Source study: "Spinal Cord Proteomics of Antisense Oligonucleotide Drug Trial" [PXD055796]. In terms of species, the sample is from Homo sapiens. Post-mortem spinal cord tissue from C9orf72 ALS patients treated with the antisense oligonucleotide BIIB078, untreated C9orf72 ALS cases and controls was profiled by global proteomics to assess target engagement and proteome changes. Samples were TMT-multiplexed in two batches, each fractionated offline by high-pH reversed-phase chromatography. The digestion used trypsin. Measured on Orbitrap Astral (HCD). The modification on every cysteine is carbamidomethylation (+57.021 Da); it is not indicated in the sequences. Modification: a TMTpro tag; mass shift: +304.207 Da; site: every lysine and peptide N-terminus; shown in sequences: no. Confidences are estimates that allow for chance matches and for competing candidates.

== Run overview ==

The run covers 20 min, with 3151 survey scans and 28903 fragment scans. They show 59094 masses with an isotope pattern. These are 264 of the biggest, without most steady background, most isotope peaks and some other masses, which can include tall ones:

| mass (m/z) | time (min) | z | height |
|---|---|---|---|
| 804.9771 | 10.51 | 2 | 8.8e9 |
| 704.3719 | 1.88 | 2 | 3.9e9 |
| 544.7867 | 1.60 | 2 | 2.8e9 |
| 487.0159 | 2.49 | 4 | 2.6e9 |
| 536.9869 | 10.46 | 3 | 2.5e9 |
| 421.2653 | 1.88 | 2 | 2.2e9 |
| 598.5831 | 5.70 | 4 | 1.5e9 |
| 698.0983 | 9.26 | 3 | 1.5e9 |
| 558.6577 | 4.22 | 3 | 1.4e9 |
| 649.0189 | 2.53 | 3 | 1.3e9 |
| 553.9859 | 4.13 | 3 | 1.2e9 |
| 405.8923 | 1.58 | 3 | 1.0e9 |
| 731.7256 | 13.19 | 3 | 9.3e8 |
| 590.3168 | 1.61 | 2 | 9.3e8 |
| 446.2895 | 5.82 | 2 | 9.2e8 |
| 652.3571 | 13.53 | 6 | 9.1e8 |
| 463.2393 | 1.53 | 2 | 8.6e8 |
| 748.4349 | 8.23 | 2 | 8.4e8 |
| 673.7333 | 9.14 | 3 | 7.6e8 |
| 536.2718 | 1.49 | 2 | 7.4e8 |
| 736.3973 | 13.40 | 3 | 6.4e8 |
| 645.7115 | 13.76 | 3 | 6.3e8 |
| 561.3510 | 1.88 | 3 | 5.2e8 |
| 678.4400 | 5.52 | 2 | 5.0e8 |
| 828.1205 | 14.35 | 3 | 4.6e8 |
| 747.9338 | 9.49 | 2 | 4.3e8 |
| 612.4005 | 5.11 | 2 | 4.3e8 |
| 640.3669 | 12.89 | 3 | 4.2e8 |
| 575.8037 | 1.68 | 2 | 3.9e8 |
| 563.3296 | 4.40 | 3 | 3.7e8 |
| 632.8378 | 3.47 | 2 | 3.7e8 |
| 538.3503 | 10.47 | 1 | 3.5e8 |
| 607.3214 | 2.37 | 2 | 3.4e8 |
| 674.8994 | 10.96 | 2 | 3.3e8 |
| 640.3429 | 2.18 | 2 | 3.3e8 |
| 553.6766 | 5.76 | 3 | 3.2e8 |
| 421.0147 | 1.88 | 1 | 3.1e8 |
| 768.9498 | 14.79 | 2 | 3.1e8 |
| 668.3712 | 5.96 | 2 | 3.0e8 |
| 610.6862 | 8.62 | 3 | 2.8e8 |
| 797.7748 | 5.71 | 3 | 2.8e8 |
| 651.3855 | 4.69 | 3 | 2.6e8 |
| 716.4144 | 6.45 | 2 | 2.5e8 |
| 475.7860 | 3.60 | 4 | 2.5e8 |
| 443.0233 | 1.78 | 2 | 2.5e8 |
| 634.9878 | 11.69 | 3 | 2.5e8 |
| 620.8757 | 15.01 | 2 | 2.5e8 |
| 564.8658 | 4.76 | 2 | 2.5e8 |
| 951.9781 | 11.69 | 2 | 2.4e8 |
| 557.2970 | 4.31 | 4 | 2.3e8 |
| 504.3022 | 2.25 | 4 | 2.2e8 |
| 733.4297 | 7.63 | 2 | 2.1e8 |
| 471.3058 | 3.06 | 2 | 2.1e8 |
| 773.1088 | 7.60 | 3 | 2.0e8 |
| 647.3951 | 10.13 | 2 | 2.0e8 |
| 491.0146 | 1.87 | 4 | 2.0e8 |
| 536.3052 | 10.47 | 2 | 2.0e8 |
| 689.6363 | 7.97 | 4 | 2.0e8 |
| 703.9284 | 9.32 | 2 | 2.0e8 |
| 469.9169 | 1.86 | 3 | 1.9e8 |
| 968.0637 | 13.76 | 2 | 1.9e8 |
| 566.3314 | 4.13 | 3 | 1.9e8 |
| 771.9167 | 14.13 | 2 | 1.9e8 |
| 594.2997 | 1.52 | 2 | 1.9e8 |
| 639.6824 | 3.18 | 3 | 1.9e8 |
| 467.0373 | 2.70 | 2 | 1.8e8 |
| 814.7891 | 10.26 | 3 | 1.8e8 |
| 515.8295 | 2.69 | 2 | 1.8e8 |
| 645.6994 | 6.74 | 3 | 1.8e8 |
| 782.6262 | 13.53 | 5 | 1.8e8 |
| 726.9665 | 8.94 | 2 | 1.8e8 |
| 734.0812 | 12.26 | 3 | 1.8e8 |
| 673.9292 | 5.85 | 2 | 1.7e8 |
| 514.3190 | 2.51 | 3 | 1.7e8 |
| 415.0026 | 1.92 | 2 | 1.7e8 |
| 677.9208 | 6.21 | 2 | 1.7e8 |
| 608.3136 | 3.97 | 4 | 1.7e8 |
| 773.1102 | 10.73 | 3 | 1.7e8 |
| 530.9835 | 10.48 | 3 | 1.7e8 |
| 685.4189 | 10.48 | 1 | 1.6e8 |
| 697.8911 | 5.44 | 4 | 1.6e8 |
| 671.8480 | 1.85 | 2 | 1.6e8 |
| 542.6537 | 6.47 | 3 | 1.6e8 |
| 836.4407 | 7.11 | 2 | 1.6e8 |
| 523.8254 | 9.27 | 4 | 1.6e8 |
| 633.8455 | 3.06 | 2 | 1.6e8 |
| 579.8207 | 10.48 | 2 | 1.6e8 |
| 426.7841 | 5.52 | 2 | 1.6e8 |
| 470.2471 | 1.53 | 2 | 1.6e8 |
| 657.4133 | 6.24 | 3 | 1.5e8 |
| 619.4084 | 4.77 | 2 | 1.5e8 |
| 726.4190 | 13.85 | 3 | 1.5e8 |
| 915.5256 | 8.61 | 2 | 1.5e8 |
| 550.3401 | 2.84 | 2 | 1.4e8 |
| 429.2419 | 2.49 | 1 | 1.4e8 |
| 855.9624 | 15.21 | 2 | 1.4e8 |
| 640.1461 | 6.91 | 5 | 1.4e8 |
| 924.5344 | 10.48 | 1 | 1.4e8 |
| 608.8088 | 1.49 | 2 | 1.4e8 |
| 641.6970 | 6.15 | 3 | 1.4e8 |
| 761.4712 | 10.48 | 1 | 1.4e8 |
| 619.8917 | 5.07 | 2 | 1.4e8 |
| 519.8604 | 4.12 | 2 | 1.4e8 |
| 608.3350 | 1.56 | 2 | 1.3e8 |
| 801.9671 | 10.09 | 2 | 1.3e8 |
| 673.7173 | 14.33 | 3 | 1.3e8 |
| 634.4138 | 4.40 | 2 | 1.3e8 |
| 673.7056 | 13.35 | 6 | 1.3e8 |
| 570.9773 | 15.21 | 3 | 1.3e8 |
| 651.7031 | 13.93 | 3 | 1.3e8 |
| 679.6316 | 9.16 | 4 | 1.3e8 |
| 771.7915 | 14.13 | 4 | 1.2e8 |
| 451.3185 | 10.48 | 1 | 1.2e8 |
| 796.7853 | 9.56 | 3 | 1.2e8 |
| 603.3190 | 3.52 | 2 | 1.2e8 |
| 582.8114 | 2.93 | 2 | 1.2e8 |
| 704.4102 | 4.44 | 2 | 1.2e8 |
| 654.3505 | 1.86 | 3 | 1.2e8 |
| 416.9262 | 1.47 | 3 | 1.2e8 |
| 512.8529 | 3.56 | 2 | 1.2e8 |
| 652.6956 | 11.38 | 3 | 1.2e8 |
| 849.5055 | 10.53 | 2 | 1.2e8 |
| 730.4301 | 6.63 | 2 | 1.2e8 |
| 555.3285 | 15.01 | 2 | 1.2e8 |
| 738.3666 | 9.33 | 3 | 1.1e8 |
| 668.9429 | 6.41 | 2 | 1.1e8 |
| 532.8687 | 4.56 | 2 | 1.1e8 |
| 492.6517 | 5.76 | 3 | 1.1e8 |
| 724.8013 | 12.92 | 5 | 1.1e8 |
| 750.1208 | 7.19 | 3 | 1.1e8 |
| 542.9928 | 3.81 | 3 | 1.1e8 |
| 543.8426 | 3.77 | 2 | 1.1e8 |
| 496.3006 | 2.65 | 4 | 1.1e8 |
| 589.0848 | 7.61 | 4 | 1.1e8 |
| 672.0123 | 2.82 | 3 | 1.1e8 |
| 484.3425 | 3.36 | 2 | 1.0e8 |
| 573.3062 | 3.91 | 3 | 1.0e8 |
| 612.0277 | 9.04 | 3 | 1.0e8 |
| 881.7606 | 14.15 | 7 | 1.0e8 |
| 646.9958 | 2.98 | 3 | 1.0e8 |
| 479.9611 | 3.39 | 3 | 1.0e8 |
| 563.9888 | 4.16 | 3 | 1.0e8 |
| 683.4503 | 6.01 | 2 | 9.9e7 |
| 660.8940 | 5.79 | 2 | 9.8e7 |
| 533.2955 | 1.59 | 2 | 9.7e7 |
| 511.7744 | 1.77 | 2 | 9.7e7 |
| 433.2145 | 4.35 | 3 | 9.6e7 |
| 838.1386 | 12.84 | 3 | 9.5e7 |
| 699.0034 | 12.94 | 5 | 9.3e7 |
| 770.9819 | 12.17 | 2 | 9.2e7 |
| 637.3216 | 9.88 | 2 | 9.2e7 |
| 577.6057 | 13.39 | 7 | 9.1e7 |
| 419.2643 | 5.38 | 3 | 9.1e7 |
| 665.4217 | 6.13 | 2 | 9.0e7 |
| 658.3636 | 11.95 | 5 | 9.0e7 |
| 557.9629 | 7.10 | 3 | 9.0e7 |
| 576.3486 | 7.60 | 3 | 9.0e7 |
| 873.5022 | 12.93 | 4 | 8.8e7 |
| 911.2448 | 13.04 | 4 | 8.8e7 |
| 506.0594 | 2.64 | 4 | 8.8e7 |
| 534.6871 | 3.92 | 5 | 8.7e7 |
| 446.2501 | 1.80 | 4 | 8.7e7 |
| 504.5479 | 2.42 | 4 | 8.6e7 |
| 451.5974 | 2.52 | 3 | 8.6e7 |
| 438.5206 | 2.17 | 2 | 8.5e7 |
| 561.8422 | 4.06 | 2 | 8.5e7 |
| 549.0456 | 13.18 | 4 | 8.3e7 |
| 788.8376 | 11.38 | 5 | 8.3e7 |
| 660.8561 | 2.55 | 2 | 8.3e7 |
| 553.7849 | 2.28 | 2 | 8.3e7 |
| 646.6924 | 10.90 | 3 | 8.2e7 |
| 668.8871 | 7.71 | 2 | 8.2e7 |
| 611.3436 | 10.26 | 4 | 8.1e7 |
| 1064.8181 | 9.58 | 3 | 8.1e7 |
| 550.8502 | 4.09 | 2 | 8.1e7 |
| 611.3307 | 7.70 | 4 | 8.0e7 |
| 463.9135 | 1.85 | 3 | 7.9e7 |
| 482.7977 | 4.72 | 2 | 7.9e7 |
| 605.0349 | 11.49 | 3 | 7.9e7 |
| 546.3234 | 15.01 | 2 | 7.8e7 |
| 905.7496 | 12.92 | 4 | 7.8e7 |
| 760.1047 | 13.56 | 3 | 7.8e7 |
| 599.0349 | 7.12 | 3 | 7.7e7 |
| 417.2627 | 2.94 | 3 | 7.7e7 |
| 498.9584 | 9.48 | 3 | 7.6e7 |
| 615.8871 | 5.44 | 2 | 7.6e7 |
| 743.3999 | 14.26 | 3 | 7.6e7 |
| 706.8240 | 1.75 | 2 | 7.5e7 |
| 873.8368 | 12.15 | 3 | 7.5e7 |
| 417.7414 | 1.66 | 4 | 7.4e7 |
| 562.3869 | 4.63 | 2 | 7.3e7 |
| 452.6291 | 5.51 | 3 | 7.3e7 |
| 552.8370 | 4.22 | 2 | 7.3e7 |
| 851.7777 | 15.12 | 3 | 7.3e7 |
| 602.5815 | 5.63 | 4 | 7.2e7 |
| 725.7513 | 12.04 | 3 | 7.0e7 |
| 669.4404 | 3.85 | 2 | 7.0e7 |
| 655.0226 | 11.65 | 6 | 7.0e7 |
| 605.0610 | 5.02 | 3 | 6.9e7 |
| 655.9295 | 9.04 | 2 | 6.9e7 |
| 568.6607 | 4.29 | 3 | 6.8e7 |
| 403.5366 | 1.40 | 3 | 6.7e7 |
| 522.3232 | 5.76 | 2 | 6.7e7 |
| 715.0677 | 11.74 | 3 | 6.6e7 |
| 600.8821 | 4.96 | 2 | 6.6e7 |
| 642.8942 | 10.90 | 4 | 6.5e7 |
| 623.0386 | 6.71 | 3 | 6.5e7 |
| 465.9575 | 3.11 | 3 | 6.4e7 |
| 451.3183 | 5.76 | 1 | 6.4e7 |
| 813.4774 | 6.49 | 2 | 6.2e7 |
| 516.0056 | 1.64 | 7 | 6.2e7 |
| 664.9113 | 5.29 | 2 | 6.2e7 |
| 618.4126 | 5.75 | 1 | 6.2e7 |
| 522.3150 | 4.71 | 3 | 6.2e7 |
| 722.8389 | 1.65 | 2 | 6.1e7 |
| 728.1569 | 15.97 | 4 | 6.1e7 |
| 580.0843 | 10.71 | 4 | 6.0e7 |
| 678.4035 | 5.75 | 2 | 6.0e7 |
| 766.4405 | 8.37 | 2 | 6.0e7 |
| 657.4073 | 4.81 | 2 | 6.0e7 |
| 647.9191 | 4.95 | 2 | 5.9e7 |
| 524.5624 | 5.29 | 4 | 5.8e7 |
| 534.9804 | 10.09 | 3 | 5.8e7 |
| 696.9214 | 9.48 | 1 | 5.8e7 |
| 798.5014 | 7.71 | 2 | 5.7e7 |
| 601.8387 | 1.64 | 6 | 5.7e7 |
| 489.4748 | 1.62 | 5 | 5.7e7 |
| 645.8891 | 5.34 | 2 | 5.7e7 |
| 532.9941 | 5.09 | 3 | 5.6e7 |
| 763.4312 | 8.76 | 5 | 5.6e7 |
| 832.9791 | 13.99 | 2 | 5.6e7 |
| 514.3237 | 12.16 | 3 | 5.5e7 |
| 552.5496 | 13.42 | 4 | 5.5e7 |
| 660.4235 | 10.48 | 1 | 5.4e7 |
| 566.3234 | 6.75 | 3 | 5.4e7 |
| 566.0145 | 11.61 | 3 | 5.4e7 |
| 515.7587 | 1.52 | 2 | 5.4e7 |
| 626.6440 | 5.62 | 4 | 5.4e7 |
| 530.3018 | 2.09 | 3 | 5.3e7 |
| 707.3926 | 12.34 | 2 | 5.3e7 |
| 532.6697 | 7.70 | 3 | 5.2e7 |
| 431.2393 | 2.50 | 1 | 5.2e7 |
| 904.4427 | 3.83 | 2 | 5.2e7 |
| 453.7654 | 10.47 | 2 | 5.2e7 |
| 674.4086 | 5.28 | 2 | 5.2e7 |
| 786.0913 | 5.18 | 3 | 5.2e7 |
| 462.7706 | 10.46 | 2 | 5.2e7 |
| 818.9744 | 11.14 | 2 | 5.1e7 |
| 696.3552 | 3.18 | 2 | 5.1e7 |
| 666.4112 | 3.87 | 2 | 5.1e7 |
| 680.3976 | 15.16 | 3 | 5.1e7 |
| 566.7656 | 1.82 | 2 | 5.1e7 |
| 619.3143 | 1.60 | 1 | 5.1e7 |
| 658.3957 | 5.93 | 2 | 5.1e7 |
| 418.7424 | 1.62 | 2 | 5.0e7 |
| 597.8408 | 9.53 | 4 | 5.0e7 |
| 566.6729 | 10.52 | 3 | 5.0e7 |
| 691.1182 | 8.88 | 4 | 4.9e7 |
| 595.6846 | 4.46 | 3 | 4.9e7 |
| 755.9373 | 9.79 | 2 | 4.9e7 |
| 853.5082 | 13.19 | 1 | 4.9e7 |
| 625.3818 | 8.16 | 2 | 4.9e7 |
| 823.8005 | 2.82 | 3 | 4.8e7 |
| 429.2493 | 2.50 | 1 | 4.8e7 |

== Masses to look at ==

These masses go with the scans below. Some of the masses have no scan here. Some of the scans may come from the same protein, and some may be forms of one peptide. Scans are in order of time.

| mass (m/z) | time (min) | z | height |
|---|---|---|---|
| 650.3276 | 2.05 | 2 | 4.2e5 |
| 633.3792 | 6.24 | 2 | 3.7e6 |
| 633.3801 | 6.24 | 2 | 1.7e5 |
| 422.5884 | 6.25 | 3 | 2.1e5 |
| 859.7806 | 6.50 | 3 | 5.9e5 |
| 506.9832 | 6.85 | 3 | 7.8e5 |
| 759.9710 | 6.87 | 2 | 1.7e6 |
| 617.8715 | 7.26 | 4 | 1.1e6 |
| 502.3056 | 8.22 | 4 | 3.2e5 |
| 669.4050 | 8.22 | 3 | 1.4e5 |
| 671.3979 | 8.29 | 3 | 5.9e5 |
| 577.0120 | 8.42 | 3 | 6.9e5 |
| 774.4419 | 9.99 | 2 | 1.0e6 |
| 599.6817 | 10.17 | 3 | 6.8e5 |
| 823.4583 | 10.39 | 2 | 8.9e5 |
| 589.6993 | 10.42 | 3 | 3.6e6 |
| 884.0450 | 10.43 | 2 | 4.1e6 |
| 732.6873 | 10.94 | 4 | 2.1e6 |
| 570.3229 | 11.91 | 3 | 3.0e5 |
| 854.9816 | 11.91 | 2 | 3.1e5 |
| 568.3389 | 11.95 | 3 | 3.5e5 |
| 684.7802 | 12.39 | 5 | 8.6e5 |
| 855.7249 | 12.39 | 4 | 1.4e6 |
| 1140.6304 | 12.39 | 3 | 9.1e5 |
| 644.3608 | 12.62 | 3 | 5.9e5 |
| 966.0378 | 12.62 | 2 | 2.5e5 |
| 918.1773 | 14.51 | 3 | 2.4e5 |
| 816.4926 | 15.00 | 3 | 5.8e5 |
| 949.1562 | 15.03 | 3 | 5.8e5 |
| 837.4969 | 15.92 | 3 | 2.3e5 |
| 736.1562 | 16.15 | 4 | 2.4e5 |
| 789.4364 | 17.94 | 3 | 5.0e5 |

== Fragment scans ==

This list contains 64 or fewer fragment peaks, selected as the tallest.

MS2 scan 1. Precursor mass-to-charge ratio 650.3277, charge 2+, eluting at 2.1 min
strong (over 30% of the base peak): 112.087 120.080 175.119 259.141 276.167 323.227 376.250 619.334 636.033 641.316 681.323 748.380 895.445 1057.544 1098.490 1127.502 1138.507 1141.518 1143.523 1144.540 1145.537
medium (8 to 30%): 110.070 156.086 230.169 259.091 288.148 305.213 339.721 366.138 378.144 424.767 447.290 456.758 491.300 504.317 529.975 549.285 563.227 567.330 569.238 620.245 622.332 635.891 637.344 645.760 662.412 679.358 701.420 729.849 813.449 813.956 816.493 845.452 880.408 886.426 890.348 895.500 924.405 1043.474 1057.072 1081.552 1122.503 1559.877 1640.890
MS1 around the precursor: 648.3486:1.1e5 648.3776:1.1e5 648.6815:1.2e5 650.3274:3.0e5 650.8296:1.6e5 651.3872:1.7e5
Assignment: AAGDEFETR (0.99)
Source protein: Bcl-2-like protein 2 (BCL2L2, Q92843)
Matched peaks: y1 +R 175.119 | y2 +T 276.167 | y5 +EFE 681.323 | y8 +AGD 924.405 | b1 +A 376.250 | b2 +A 447.290 | b3 +G 504.317 | b4 +D 619.334 | b5 +E 748.380 | b6 +F 895.445 | y2-NH3 259.141 | precursor-H2O^2 641.316 | imm. R-NH3 112.087 | imm. F 120.080 | intact tag 305.213

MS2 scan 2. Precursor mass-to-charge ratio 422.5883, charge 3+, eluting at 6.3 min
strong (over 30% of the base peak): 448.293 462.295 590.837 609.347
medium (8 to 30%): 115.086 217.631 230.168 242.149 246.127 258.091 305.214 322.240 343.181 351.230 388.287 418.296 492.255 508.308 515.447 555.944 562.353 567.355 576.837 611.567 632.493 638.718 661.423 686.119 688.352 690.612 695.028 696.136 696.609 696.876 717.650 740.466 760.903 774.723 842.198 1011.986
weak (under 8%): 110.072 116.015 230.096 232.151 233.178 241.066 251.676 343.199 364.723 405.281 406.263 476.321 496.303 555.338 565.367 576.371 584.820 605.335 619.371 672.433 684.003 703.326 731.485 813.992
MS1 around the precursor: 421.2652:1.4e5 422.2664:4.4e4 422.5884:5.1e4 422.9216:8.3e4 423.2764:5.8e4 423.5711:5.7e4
Assignment: ISGVIGPYR (0.90)
Source protein: Laminin subunit beta-1 (LAMB1, P07942)
Matched peaks: y4 492.255 | y5 +I 605.335 | b1 +I 418.296 | b3 +SG 562.353 | b4 +V 661.423 | intact tag 305.214

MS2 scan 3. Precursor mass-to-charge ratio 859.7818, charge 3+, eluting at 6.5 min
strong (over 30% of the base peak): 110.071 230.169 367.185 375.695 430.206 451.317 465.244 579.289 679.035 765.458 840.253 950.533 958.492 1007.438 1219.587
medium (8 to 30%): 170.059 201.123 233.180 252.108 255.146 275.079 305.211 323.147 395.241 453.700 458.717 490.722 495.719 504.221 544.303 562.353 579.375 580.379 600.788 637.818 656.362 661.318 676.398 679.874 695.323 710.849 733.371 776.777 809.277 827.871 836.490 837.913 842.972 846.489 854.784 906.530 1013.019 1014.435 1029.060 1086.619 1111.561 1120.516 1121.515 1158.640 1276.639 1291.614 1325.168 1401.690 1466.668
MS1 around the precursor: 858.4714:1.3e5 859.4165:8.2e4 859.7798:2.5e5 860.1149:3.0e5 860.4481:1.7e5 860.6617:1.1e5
Assignment: CGGPGCGGLVTVAHNAWQK (0.99)
Source protein: Laminin subunit beta-1 (LAMB1, P07942)
Matched peaks: y1 +K 451.317 | y2 +Q 579.375 | y3 +W 765.458 | y4 +A 836.490 | y5 +N 950.533 | y6^2 +H 544.303 | y7 +A 1158.640 | y9^2 +TV 679.874 | y13^2 842.972 | b1 +C 465.244 | b3 +GG 579.289 | b5 +PG 733.371 | b8 +CGG 1007.438 | b9 +L 1120.516 | b10 +V 1219.587 | y2-NH3 562.353 | b12-H2O 1401.690 | int GCG 275.079 | int AHN 323.147 | imm. H 110.071 | intact tag 305.211

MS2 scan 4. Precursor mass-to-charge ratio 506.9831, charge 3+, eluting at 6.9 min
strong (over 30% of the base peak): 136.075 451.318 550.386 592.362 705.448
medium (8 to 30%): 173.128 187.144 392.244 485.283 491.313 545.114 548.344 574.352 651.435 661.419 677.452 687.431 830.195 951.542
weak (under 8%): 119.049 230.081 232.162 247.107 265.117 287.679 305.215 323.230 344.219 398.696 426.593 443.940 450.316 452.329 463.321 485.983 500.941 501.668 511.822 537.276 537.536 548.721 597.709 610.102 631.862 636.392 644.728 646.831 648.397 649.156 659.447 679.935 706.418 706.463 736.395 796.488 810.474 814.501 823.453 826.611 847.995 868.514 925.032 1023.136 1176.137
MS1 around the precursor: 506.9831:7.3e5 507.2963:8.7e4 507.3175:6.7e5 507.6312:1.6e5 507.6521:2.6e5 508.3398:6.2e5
Assignment: SVTLYTVK (0.99)
Source protein: Neurolysin, mitochondrial (NLN, Q9BYT8)
Matched peaks: y1 +K 451.318 | y2 +V 550.386 | y3 +T 651.435 | y4 +Y 814.501 | b1 +S 392.244 | b2 +V 491.313 | b3 +T 592.362 | b4 +L 705.448 | b5 +Y 868.514 | y4-H2O 796.488 | b3-H2O 574.352 | b4-H2O 687.431 | b6-H2O 951.542 | a2 463.321 | a4 677.452 | int YT-H2O 247.107 | int YT 265.117 | imm. Y 136.075 | intact tag 305.215

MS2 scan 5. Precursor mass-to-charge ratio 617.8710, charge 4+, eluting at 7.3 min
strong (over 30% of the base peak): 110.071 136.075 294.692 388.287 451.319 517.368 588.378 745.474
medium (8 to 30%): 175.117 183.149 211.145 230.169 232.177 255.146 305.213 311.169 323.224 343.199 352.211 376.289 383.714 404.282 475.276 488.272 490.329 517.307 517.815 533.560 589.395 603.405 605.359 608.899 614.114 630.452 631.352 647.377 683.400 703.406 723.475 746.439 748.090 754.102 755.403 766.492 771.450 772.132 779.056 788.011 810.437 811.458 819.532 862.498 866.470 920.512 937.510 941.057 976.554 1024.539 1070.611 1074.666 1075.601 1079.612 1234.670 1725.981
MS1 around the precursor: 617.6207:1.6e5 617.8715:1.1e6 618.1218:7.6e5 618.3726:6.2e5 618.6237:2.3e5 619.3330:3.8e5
Assignment: VLLDGKPISAYDHK (0.99)
Source protein: ABC-type oligopeptide transporter ABCB9 (ABCB9, Q9NP78)
Matched peaks: y1 +K 451.319 | y2 +H 588.378 | y2^2 294.692 | y3 +D 703.406 | y3^2 352.211 | y4 +Y 866.470 | y5 +A 937.510 | y6 +S 1024.539 | y8 +PI 1234.670 | y10^2 +GK 862.498 | y12^2 +LD 976.554 | b1 +V 404.282 | b2 +L 517.368 | b3 +L 630.452 | b4 +D 745.474 | b9^2 766.492 | b12^2 +AYD 941.057 | y3-H2O^2 343.199 | b6-H2O^2 608.899 | a1 376.289 | int PI-CO 183.149 | int PI 211.145 | int GK 490.329 | int DGK 605.359 | imm. H 110.071 | imm. Y 136.075 | intact tag 305.213

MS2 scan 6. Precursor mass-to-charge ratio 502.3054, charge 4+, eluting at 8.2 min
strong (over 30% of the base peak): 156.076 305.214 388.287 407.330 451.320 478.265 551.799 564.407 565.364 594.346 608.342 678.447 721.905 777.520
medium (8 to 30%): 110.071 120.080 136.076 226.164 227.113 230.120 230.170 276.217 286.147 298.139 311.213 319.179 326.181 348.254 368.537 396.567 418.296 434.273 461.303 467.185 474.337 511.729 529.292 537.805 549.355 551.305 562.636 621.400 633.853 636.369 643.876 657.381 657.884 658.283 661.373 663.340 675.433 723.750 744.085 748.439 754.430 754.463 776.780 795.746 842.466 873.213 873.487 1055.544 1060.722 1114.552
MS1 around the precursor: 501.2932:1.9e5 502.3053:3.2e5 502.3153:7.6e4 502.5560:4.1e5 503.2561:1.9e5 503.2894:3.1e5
Assignment: EHLRDFLVQIK (0.98)
Source protein: Exportin-1 (XPO1, O14980)
Matched peaks: y1 +K 451.320 | y1^2 226.164 | y2 +I 564.407 | b5^2 478.265 | b5^3 319.179 | b6^2 +F 551.799 | b7^2 +L 608.342 | b8^2 +V 657.884 | b9^2 +Q 721.905 | y3-NH3 675.433 | imm. H 110.071 | imm. F 120.080 | intact tag 305.214

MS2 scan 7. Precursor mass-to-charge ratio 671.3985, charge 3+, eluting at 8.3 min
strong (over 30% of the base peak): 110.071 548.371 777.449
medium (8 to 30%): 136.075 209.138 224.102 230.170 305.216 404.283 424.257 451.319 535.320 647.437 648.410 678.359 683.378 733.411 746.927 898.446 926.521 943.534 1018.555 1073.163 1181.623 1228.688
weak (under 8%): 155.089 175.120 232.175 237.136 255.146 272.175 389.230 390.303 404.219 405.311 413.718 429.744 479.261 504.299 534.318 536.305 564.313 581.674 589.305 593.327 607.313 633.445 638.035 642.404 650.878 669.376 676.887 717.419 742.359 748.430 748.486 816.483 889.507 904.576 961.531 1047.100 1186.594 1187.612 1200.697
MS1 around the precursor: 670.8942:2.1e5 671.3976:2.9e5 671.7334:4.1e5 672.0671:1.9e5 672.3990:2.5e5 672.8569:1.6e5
Assignment: VMIEPSGPIHVPK (0.99)
Source protein: Nephronectin (NPNT, Q6UXI9)
Matched peaks: y1 +K 451.319 | y2 +P 548.371 | y3 +V 647.437 | b1 +V 404.283 | b2 +M 535.320 | b3 +I 648.410 | b4 +E 777.449 | b6 +PS 961.531 | b7 +G 1018.555 | b9 +PI 1228.688 | b10^2 +H 683.378 | a9 1200.697 | int HV-CO 209.138 | int HV 237.136 | int PSGPIH 589.305 | imm. H 110.071 | intact tag 305.216

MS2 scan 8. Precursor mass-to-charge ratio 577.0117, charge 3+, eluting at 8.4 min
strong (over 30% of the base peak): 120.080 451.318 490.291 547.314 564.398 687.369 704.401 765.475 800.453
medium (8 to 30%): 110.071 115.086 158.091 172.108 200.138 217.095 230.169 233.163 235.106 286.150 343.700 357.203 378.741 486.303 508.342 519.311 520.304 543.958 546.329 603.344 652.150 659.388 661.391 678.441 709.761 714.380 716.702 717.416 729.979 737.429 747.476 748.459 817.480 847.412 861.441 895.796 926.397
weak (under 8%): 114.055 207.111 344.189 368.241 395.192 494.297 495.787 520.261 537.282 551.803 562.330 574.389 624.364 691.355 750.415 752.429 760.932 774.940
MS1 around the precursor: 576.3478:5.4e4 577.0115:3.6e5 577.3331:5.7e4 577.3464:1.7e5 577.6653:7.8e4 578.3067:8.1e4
Assignment: unassigned

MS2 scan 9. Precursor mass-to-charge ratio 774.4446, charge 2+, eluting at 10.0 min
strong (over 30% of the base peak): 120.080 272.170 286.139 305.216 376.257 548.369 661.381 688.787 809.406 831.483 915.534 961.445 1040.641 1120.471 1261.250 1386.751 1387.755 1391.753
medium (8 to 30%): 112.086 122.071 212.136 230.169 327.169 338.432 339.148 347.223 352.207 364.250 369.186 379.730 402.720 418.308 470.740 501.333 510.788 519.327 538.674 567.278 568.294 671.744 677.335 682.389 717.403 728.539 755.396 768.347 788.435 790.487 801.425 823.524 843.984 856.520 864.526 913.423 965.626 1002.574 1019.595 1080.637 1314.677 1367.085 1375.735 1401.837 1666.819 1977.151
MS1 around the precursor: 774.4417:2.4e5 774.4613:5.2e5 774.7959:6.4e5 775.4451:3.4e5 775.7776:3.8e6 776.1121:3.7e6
Assignment: SPSLAAFLANPR (0.90)
Source protein: Galactose-3-O-sulfotransferase 4 (GAL3ST4, Q96RP7)
Matched peaks: y2 +PR 272.170 | y6 717.403 | y7 +A 788.435 | b6 831.483 | y3-NH3 369.186 | a1 364.250 | imm. R-NH3 112.086 | imm. F 120.080 | intact tag 305.216

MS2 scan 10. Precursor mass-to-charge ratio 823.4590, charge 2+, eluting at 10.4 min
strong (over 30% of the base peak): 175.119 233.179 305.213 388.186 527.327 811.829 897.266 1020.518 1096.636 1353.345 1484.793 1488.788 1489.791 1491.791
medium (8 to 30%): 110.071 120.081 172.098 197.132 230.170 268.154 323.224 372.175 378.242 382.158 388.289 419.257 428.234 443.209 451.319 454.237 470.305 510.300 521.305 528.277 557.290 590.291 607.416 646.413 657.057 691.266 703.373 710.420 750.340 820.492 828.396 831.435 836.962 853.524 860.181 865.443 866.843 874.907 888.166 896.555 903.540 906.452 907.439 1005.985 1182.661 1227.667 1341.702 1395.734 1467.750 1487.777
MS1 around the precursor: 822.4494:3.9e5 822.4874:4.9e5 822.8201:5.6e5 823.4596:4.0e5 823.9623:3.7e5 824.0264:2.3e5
Assignment: NMGWNLVGPVVR (0.99)
Source protein: Glomulin (GLMN, Q92990)
Matched peaks: y1 +R 175.119 | y4 +PVV 470.305 | y5 +G 527.327 | y8 +NLV 853.524 | y10 +GW 1096.636 | y11 +M 1227.667 | b1 +N 419.257 | b5 907.439 | b6 +L 1020.518 | y5-NH3 510.300 | b3-NH3 590.291 | intact tag 305.213

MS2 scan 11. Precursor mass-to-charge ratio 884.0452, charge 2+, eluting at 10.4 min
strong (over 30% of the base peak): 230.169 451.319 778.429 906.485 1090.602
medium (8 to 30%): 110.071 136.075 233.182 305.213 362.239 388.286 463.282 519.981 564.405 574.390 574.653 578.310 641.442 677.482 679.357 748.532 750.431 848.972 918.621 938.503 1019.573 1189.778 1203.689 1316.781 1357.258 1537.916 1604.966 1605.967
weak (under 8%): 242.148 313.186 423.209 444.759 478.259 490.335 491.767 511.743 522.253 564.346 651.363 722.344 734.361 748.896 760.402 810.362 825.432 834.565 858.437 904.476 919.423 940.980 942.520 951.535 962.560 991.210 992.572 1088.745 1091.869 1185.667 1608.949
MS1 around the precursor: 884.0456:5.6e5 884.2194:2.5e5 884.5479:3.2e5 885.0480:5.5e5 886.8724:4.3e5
Assignment: GTDTVAGLALIK (0.99)
Source protein: Nicotinamide phosphoribosyltransferase (NAMPT, P43490)
Matched peaks: y1 +K 451.319 | y2 +I 564.405 | y3 +L 677.482 | y4 +A 748.532 | y6 +GL 918.621 | y8 +VA 1088.745 | y9 +T 1189.778 | b1 +G 362.239 | b2 +T 463.282 | b3 +D 578.310 | b4 +T 679.357 | b5 +V 778.429 | b7 +AG 906.485 | b8 +L 1019.573 | b9 +A 1090.602 | b10 +L 1203.689 | b11 +I 1316.781 | b5-H2O 760.402 | b10-H2O 1185.667 | a4 651.363 | a5 750.431 | int AGL 242.148 | int AGLA 313.186 | intact tag 305.213

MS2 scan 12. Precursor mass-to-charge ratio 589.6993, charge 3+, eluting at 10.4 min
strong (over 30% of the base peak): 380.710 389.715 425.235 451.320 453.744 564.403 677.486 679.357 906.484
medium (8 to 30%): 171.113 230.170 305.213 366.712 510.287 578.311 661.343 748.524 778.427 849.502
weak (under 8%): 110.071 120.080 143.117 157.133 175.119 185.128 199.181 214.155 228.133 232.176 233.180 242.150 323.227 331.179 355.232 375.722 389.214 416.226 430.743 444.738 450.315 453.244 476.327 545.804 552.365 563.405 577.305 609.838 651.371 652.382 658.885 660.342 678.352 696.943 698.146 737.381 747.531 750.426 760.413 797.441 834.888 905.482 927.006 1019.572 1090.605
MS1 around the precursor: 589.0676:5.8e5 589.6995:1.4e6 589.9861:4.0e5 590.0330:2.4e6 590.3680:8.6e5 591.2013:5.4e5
The same neutral mass as scan 11, in a different charge state and at about the same time. Shared peaks include scan 11's b5, b7, b8, b9, y1, y2, y3 and y4.
Assignment: GTDTVAGLALIK (0.99)
Source protein: Nicotinamide phosphoribosyltransferase (NAMPT, P43490)
Matched peaks: y1 +K 451.320 | y2 +I 564.403 | y3 +L 677.486 | y4 +A 748.524 | b3 +GTD 578.311 | b4 +T 679.357 | b5 +V 778.427 | b7 +AG 906.484 | b8 +L 1019.572 | b9 +A 1090.605 | b4-H2O 661.343 | b5-H2O 760.413 | a5 750.426 | int VA-CO 143.117 | int LA-CO 157.133 | int VA 171.113 | int LA 185.128 | int VAG 228.133 | int AGL 242.150 | int GLAL 355.232 | intact tag 305.213

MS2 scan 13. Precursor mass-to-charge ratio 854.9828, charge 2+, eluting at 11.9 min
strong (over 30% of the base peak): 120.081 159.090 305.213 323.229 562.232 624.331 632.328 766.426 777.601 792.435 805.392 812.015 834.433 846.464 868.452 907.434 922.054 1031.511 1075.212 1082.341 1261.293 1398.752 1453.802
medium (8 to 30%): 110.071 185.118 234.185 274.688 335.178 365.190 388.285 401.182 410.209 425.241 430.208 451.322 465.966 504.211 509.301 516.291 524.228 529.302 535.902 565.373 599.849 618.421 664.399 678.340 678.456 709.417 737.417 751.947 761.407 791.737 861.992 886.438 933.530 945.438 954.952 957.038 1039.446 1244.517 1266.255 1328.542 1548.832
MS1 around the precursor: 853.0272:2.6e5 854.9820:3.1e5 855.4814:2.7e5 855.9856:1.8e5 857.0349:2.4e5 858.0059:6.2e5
Assignment: GFDLMYIGGK (0.99)
Source protein: Nephronectin (NPNT, Q6UXI9)
Matched peaks: y1 +K 451.322 | y3 +GG 565.373 | y4 +I 678.456 | b2 +GF 509.301 | b3 +D 624.331 | b4 +L 737.417 | b5 +M 868.452 | b6 +Y 1031.511 | a4 709.417 | precursor-NH3^2 846.464 | imm. F 120.081 | intact tag 305.213

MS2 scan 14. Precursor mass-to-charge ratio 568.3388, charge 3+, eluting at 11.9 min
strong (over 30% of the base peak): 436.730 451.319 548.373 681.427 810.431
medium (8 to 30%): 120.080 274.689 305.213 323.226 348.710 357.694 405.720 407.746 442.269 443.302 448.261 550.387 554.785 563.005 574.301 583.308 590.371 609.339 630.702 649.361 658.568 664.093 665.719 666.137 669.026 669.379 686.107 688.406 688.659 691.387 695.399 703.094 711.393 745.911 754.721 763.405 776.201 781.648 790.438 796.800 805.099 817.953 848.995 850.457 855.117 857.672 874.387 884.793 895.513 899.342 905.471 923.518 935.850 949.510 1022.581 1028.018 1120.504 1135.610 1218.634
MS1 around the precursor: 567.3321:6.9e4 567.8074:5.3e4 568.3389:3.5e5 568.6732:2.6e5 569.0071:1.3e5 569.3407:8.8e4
Assignment: YDLGGLVMVK (0.99)
Source protein: Nicotinate-nucleotide pyrophosphorylase [carboxylating] (QPRT, Q15274)
Matched peaks: y1 +K 451.319 | y2 +V 550.387 | y3 +M 681.427 | b2 +YD 583.308 | b5 +LGG 810.431 | b6 +L 923.518 | b7 +V 1022.581 | b8-H2O 1135.610 | a6 895.513 | intact tag 305.213

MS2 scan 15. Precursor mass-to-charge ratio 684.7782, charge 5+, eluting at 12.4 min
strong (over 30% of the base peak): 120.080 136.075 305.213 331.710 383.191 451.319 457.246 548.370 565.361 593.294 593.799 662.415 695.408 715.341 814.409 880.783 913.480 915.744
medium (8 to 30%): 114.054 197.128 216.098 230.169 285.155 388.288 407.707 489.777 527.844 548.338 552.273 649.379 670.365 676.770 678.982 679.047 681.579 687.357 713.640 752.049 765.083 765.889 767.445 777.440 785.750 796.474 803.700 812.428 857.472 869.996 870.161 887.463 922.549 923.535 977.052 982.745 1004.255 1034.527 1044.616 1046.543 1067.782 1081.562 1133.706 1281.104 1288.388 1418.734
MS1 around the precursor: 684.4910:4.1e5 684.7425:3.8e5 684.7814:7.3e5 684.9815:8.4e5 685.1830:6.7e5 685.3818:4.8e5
Assignment: CSYVVTNGLGINVFKDPVADPNK (0.99)
Source protein: Nicotinamide phosphoribosyltransferase (NAMPT, P43490)
Matched peaks: y1 +K 451.319 | y2 +N 565.361 | y3 +P 662.415 | y3^2 331.710 | y4 +D 777.440 | y7 +PVA 1044.616 | y9^2 +KD 796.474 | y10^2 +F 869.996 | b2 +CS 552.273 | b3 +Y 715.341 | b4 +V 814.409 | b5 +V 913.480 | y2-NH3 548.338 | a3 687.357 | int NGL 285.155 | int DPVA 383.191 | int FKD 695.408 | imm. F 120.080 | imm. Y 136.075 | intact tag 305.213

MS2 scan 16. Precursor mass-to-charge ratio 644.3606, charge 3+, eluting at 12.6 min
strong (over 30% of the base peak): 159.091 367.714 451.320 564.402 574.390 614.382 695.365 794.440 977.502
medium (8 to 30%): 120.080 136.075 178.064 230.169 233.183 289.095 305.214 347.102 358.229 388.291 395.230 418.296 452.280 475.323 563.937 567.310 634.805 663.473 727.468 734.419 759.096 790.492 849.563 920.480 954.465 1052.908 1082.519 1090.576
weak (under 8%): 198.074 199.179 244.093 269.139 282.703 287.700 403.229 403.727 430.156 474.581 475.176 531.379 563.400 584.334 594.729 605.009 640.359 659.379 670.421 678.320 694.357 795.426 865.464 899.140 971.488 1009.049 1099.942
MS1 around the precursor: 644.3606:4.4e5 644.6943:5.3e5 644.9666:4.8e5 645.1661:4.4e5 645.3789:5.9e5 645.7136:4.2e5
Assignment: FDQVCQWVLK (0.99)
Source protein: Serine/threonine-protein kinase mTOR (MTOR, P42345)
Matched peaks: y1 +K 451.320 | y2 +L 564.402 | y2^2 282.703 | y3 +V 663.473 | y4 +W 849.563 | b1 +F 452.280 | b2 +D 567.310 | b3 +Q 695.365 | b4 +V 794.440 | b5 +C 954.465 | b6 +Q 1082.519 | int DQ 244.093 | int CQ 289.095 | int CQW 475.176 | imm. F 120.080 | imm. W 159.091 | intact tag 305.214

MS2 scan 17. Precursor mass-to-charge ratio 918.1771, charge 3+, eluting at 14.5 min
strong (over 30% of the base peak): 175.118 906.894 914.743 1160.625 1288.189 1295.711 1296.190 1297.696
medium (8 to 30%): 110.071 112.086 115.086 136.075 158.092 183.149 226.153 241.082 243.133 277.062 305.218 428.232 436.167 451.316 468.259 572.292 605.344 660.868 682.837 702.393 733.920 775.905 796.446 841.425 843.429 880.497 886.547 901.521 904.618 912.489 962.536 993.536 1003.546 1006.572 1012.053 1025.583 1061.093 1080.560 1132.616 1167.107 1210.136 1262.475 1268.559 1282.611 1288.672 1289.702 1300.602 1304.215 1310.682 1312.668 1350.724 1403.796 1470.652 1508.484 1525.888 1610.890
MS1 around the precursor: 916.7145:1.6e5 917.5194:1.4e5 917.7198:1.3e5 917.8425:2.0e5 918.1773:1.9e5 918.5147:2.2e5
Assignment: QFCPILERPLISYTLQALER picked at isotope +1 (0.80) / something unlisted (0.20)
Source protein: D-ribitol-5-phosphate cytidylyltransferase (CRPPA, A4D126), if the peptide is right
Matched peaks: y1 +R 175.118 | y8 993.536 | y9 +S 1080.560 | y12 +PLI 1403.796 | y12^2 702.393 | y15^2 +LER 901.521 | y17^2 +PI 1006.572 | b14^2 1012.053 | b16^2 +LQ 1132.616 | y1-NH3 158.092 | y11-NH3 1289.702 | b14-NH3^2 1003.546 | imm. R-NH3 112.086 | imm. Y 136.075

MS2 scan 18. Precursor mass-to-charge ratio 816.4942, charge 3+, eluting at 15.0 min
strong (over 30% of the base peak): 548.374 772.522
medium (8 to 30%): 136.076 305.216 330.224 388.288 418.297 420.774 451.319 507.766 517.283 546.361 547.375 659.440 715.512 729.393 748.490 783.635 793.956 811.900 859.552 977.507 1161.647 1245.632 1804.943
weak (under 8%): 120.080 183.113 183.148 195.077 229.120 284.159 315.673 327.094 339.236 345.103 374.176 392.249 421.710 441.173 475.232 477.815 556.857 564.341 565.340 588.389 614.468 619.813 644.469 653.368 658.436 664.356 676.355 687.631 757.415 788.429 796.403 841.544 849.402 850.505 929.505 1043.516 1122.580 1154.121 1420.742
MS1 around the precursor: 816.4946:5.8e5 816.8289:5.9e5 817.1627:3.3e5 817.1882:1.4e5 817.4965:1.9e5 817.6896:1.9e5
Assignment: LQILSLR[+0.9840]DNDLISLPK (0.45) / LQILSLRDN[+0.9840]DLISLPK (0.40) / something unlisted (0.15)
Source protein: Ras suppressor protein 1 (RSU1, Q15404)
Matched peaks (top candidate): y1 +K 451.319 | y2 +P 548.374 | y4 +SL 748.490 | b1 +L 418.297 | b2 +Q 546.361 | b3 +I 659.440 | b4 +L 772.522 | b5 +S 859.552 | b11^2 793.956 | b12^2 +I 850.505 | b5-H2O 841.544 | b7-NH3^2 556.857 | int DL 229.120 | int DND 345.103 | intact tag 305.216

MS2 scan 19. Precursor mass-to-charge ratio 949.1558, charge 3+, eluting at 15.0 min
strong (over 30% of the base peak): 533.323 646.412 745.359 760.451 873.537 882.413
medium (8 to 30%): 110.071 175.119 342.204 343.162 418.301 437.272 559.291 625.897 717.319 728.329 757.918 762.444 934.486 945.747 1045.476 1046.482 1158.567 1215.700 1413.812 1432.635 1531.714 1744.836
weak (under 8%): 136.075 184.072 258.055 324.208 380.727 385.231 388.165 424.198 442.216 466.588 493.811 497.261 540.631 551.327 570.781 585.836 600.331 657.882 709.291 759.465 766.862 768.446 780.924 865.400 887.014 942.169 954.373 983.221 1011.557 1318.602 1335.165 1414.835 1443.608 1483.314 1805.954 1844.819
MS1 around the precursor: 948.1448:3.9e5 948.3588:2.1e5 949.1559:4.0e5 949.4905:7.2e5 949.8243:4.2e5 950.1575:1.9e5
Assignment: LDINLLDNVVNCLYHGEGAQQR (0.99)
Source protein: Exportin-1 (XPO1, O14980)
Matched peaks: y1 +R 175.119 | y5 559.291 | y7 +GE 745.359 | y8 +H 882.413 | y9 +Y 1045.476 | y10 +L 1158.567 | y11 +C 1318.602 | y12 +N 1432.635 | y13 +V 1531.714 | y15 +NV 1744.836 | b1 +L 418.301 | b2 +D 533.323 | b3 +I 646.412 | b4 +N 760.451 | b5 +L 873.537 | b8 +LDN 1215.700 | b10 +VV 1413.812 | y7-NH3 728.329 | y8-NH3 865.400 | y10-H2O^2 570.781 | int LLD 342.204 | int DIN 343.162 | int NCL 388.165 | imm. H 110.071 | imm. Y 136.075 | y9 isotope 1046.482

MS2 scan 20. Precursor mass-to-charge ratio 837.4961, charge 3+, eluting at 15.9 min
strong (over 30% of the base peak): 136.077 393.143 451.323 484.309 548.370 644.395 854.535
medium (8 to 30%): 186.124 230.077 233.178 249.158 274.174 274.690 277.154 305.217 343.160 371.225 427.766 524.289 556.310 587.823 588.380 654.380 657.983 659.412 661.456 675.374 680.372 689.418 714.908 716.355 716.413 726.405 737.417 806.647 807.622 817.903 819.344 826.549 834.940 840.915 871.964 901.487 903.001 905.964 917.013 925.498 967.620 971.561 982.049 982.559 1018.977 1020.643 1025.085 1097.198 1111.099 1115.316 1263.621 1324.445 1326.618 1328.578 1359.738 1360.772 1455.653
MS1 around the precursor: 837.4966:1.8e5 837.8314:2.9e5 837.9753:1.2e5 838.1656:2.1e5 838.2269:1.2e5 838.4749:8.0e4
Assignment: PLEPILYNDILYTLPK (0.90)
Source protein: Focadhesin (FOCAD, Q5VW36)
Matched peaks: y1 +K 451.323 | y2 +P 548.370 | y2^2 274.690 | y3 +L 661.456 | b3 +PLE 644.395 | b5 +PI 854.535 | b6 +L 967.620 | b9 +YND 1359.738 | y6-H2O 1020.643 | int NDI 343.160 | int YND 393.143 | imm. Y 136.077 | intact tag 305.217

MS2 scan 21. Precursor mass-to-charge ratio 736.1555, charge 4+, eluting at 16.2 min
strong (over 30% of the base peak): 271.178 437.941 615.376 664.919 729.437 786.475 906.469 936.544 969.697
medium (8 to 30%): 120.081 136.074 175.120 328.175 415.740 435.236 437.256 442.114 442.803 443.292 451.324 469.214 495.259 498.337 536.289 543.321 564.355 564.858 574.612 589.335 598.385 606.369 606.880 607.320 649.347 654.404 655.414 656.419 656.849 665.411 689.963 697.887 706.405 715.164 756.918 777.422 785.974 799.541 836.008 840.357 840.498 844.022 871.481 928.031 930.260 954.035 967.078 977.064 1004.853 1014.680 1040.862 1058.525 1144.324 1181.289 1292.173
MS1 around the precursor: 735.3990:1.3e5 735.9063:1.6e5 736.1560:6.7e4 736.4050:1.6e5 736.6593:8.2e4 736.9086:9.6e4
Assignment: FKPFTVEIVDSVEAYATM[+15.9949]LR picked at isotope +1 (0.99)
Source protein: Phosphoglucomutase-1 (PGM1, P36871)
Matched peaks: y1 +R 175.120 | y3 +M[+15.9949]L 435.236 | y4 +T 536.289 | y5 +A 607.320 | b2^2 +FK 442.803 | b4^2 +PF 564.858 | b5^2 +T 615.376 | b6^2 +V 664.919 | b7^2 +E 729.437 | b8^2 +I 785.974 | b11^2 +VDS 936.544 | y2-NH3 271.178 | y7-CH4SO 777.422 | y8-CH4SO 906.469 | b5-H2O^2 606.369 | b11-NH3^2 928.031 | b12-H2O^2 977.064 | imm. F 120.081 | imm. Y 136.074 | b8^2 isotope 786.475

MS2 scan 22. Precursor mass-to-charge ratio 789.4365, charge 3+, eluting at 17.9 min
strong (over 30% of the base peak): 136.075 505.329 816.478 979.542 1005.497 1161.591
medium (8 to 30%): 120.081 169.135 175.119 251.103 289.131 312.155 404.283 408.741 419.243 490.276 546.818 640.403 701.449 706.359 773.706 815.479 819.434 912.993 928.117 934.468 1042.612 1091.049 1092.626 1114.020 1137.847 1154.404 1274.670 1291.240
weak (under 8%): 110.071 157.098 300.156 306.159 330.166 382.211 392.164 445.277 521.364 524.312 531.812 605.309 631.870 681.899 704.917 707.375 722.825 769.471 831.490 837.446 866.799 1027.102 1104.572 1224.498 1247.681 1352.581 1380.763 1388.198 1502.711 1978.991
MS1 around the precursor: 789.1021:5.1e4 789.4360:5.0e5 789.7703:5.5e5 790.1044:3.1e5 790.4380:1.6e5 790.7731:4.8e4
Assignment: VTPVDYLLGVADLTGELMR (0.99)
Source protein: Translin-associated protein X (TSNAX, Q99598)
Matched peaks: y1 +R 175.119 | y2 +M 306.159 | y3 +L 419.243 | y5 +GE 605.309 | y6 +T 706.359 | y7 +L 819.434 | y8 +D 934.468 | y9 +A 1005.497 | y10 +V 1104.572 | y11 +G 1161.591 | y12 +L 1274.670 | b1 +V 404.283 | b2 +T 505.329 | b4 +PV 701.449 | b5 +D 816.478 | b6 +Y 979.542 | b7 +L 1092.626 | y2-NH3 289.131 | int GV 157.098 | int ADL 300.156 | int PVD 312.155 | int DLT 330.166 | imm. Y 136.075

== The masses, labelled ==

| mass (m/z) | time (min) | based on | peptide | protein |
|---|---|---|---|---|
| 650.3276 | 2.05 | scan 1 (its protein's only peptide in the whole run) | AAGDEFETR | BCL2L2 (rests on one peptide) |
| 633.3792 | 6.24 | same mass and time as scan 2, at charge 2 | ISGVIGPYR | LAMB1 |
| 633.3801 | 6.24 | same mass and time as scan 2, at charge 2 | ISGVIGPYR | LAMB1 |
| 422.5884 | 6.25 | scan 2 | ISGVIGPYR | LAMB1 |
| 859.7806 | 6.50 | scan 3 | CGGPGCGGLVTVAHNAWQK | LAMB1 |
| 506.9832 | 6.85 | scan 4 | SVTLYTVK | NLN |
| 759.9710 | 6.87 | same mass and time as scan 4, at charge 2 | SVTLYTVK | NLN |
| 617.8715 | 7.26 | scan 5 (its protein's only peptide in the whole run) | VLLDGKPISAYDHK | ABCB9 (rests on one peptide) |
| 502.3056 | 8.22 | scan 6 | EHLRDFLVQIK | XPO1 |
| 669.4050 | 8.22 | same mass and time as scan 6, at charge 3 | EHLRDFLVQIK | XPO1 |
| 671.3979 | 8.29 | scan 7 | VMIEPSGPIHVPK | NPNT |
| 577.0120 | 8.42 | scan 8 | unlabelled | - |
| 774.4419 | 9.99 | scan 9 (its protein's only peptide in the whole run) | SPSLAAFLANPR | GAL3ST4 (rests on one peptide) |
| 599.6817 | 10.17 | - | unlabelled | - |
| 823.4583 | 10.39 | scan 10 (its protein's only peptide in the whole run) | NMGWNLVGPVVR | GLMN (rests on one peptide) |
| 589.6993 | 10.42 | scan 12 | GTDTVAGLALIK | NAMPT |
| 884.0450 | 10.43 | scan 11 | GTDTVAGLALIK | NAMPT |
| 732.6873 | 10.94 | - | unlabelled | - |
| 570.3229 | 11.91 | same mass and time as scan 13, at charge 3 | GFDLMYIGGK | NPNT |
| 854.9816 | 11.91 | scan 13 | GFDLMYIGGK | NPNT |
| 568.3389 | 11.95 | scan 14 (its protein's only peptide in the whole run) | YDLGGLVMVK | QPRT (rests on one peptide) |
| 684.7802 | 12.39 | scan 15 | CSYVVTNGLGINVFKDPVADPNK | NAMPT |
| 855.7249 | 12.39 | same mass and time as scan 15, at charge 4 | CSYVVTNGLGINVFKDPVADPNK | NAMPT |
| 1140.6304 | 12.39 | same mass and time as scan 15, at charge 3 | CSYVVTNGLGINVFKDPVADPNK | NAMPT |
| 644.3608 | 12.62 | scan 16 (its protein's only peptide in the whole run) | FDQVCQWVLK | MTOR (rests on one peptide) |
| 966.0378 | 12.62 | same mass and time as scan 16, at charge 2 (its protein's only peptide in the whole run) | FDQVCQWVLK | MTOR (rests on one peptide) |
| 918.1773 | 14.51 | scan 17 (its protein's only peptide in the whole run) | QFCPILERPLISYTLQALER picked at isotope +1 (uncertain) | CRPPA, if the peptide is right (rests on one peptide) |
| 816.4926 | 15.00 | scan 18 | LQILSLR[+0.9840]DNDLISLPK (site uncertain) | RSU1 |
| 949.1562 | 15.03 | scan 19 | LDINLLDNVVNCLYHGEGAQQR | XPO1 |
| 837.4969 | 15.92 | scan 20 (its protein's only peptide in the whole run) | PLEPILYNDILYTLPK | FOCAD (rests on one peptide) |
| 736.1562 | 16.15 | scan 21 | FKPFTVEIVDSVEAYATM[+15.9949]LR picked at isotope +1 | PGM1 |
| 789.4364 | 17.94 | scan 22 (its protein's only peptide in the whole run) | VTPVDYLLGVADLTGELMR | TSNAX (rests on one peptide) |

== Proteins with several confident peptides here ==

- Scans 2 and 3: 2 peptides of Laminin subunit beta-1 (LAMB1, P07942). These scans cover residues 1209-1217 and 1425-1443 of its 1786 residues.
- Scans 6 and 19: 2 peptides of Exportin-1 (XPO1, O14980). These scans cover residues 23-44 and 1013-1023 of its 1071 residues.
- Scans 7 and 13: 2 peptides of Nephronectin (NPNT, Q6UXI9). These scans cover residues 200-209 and 259-271 of its 565 residues.
- Scans 11, 12 and 15: 2 peptides of Nicotinamide phosphoribosyltransferase (NAMPT, P43490). These scans cover residues 217-228 and 401-423 of its 491 residues.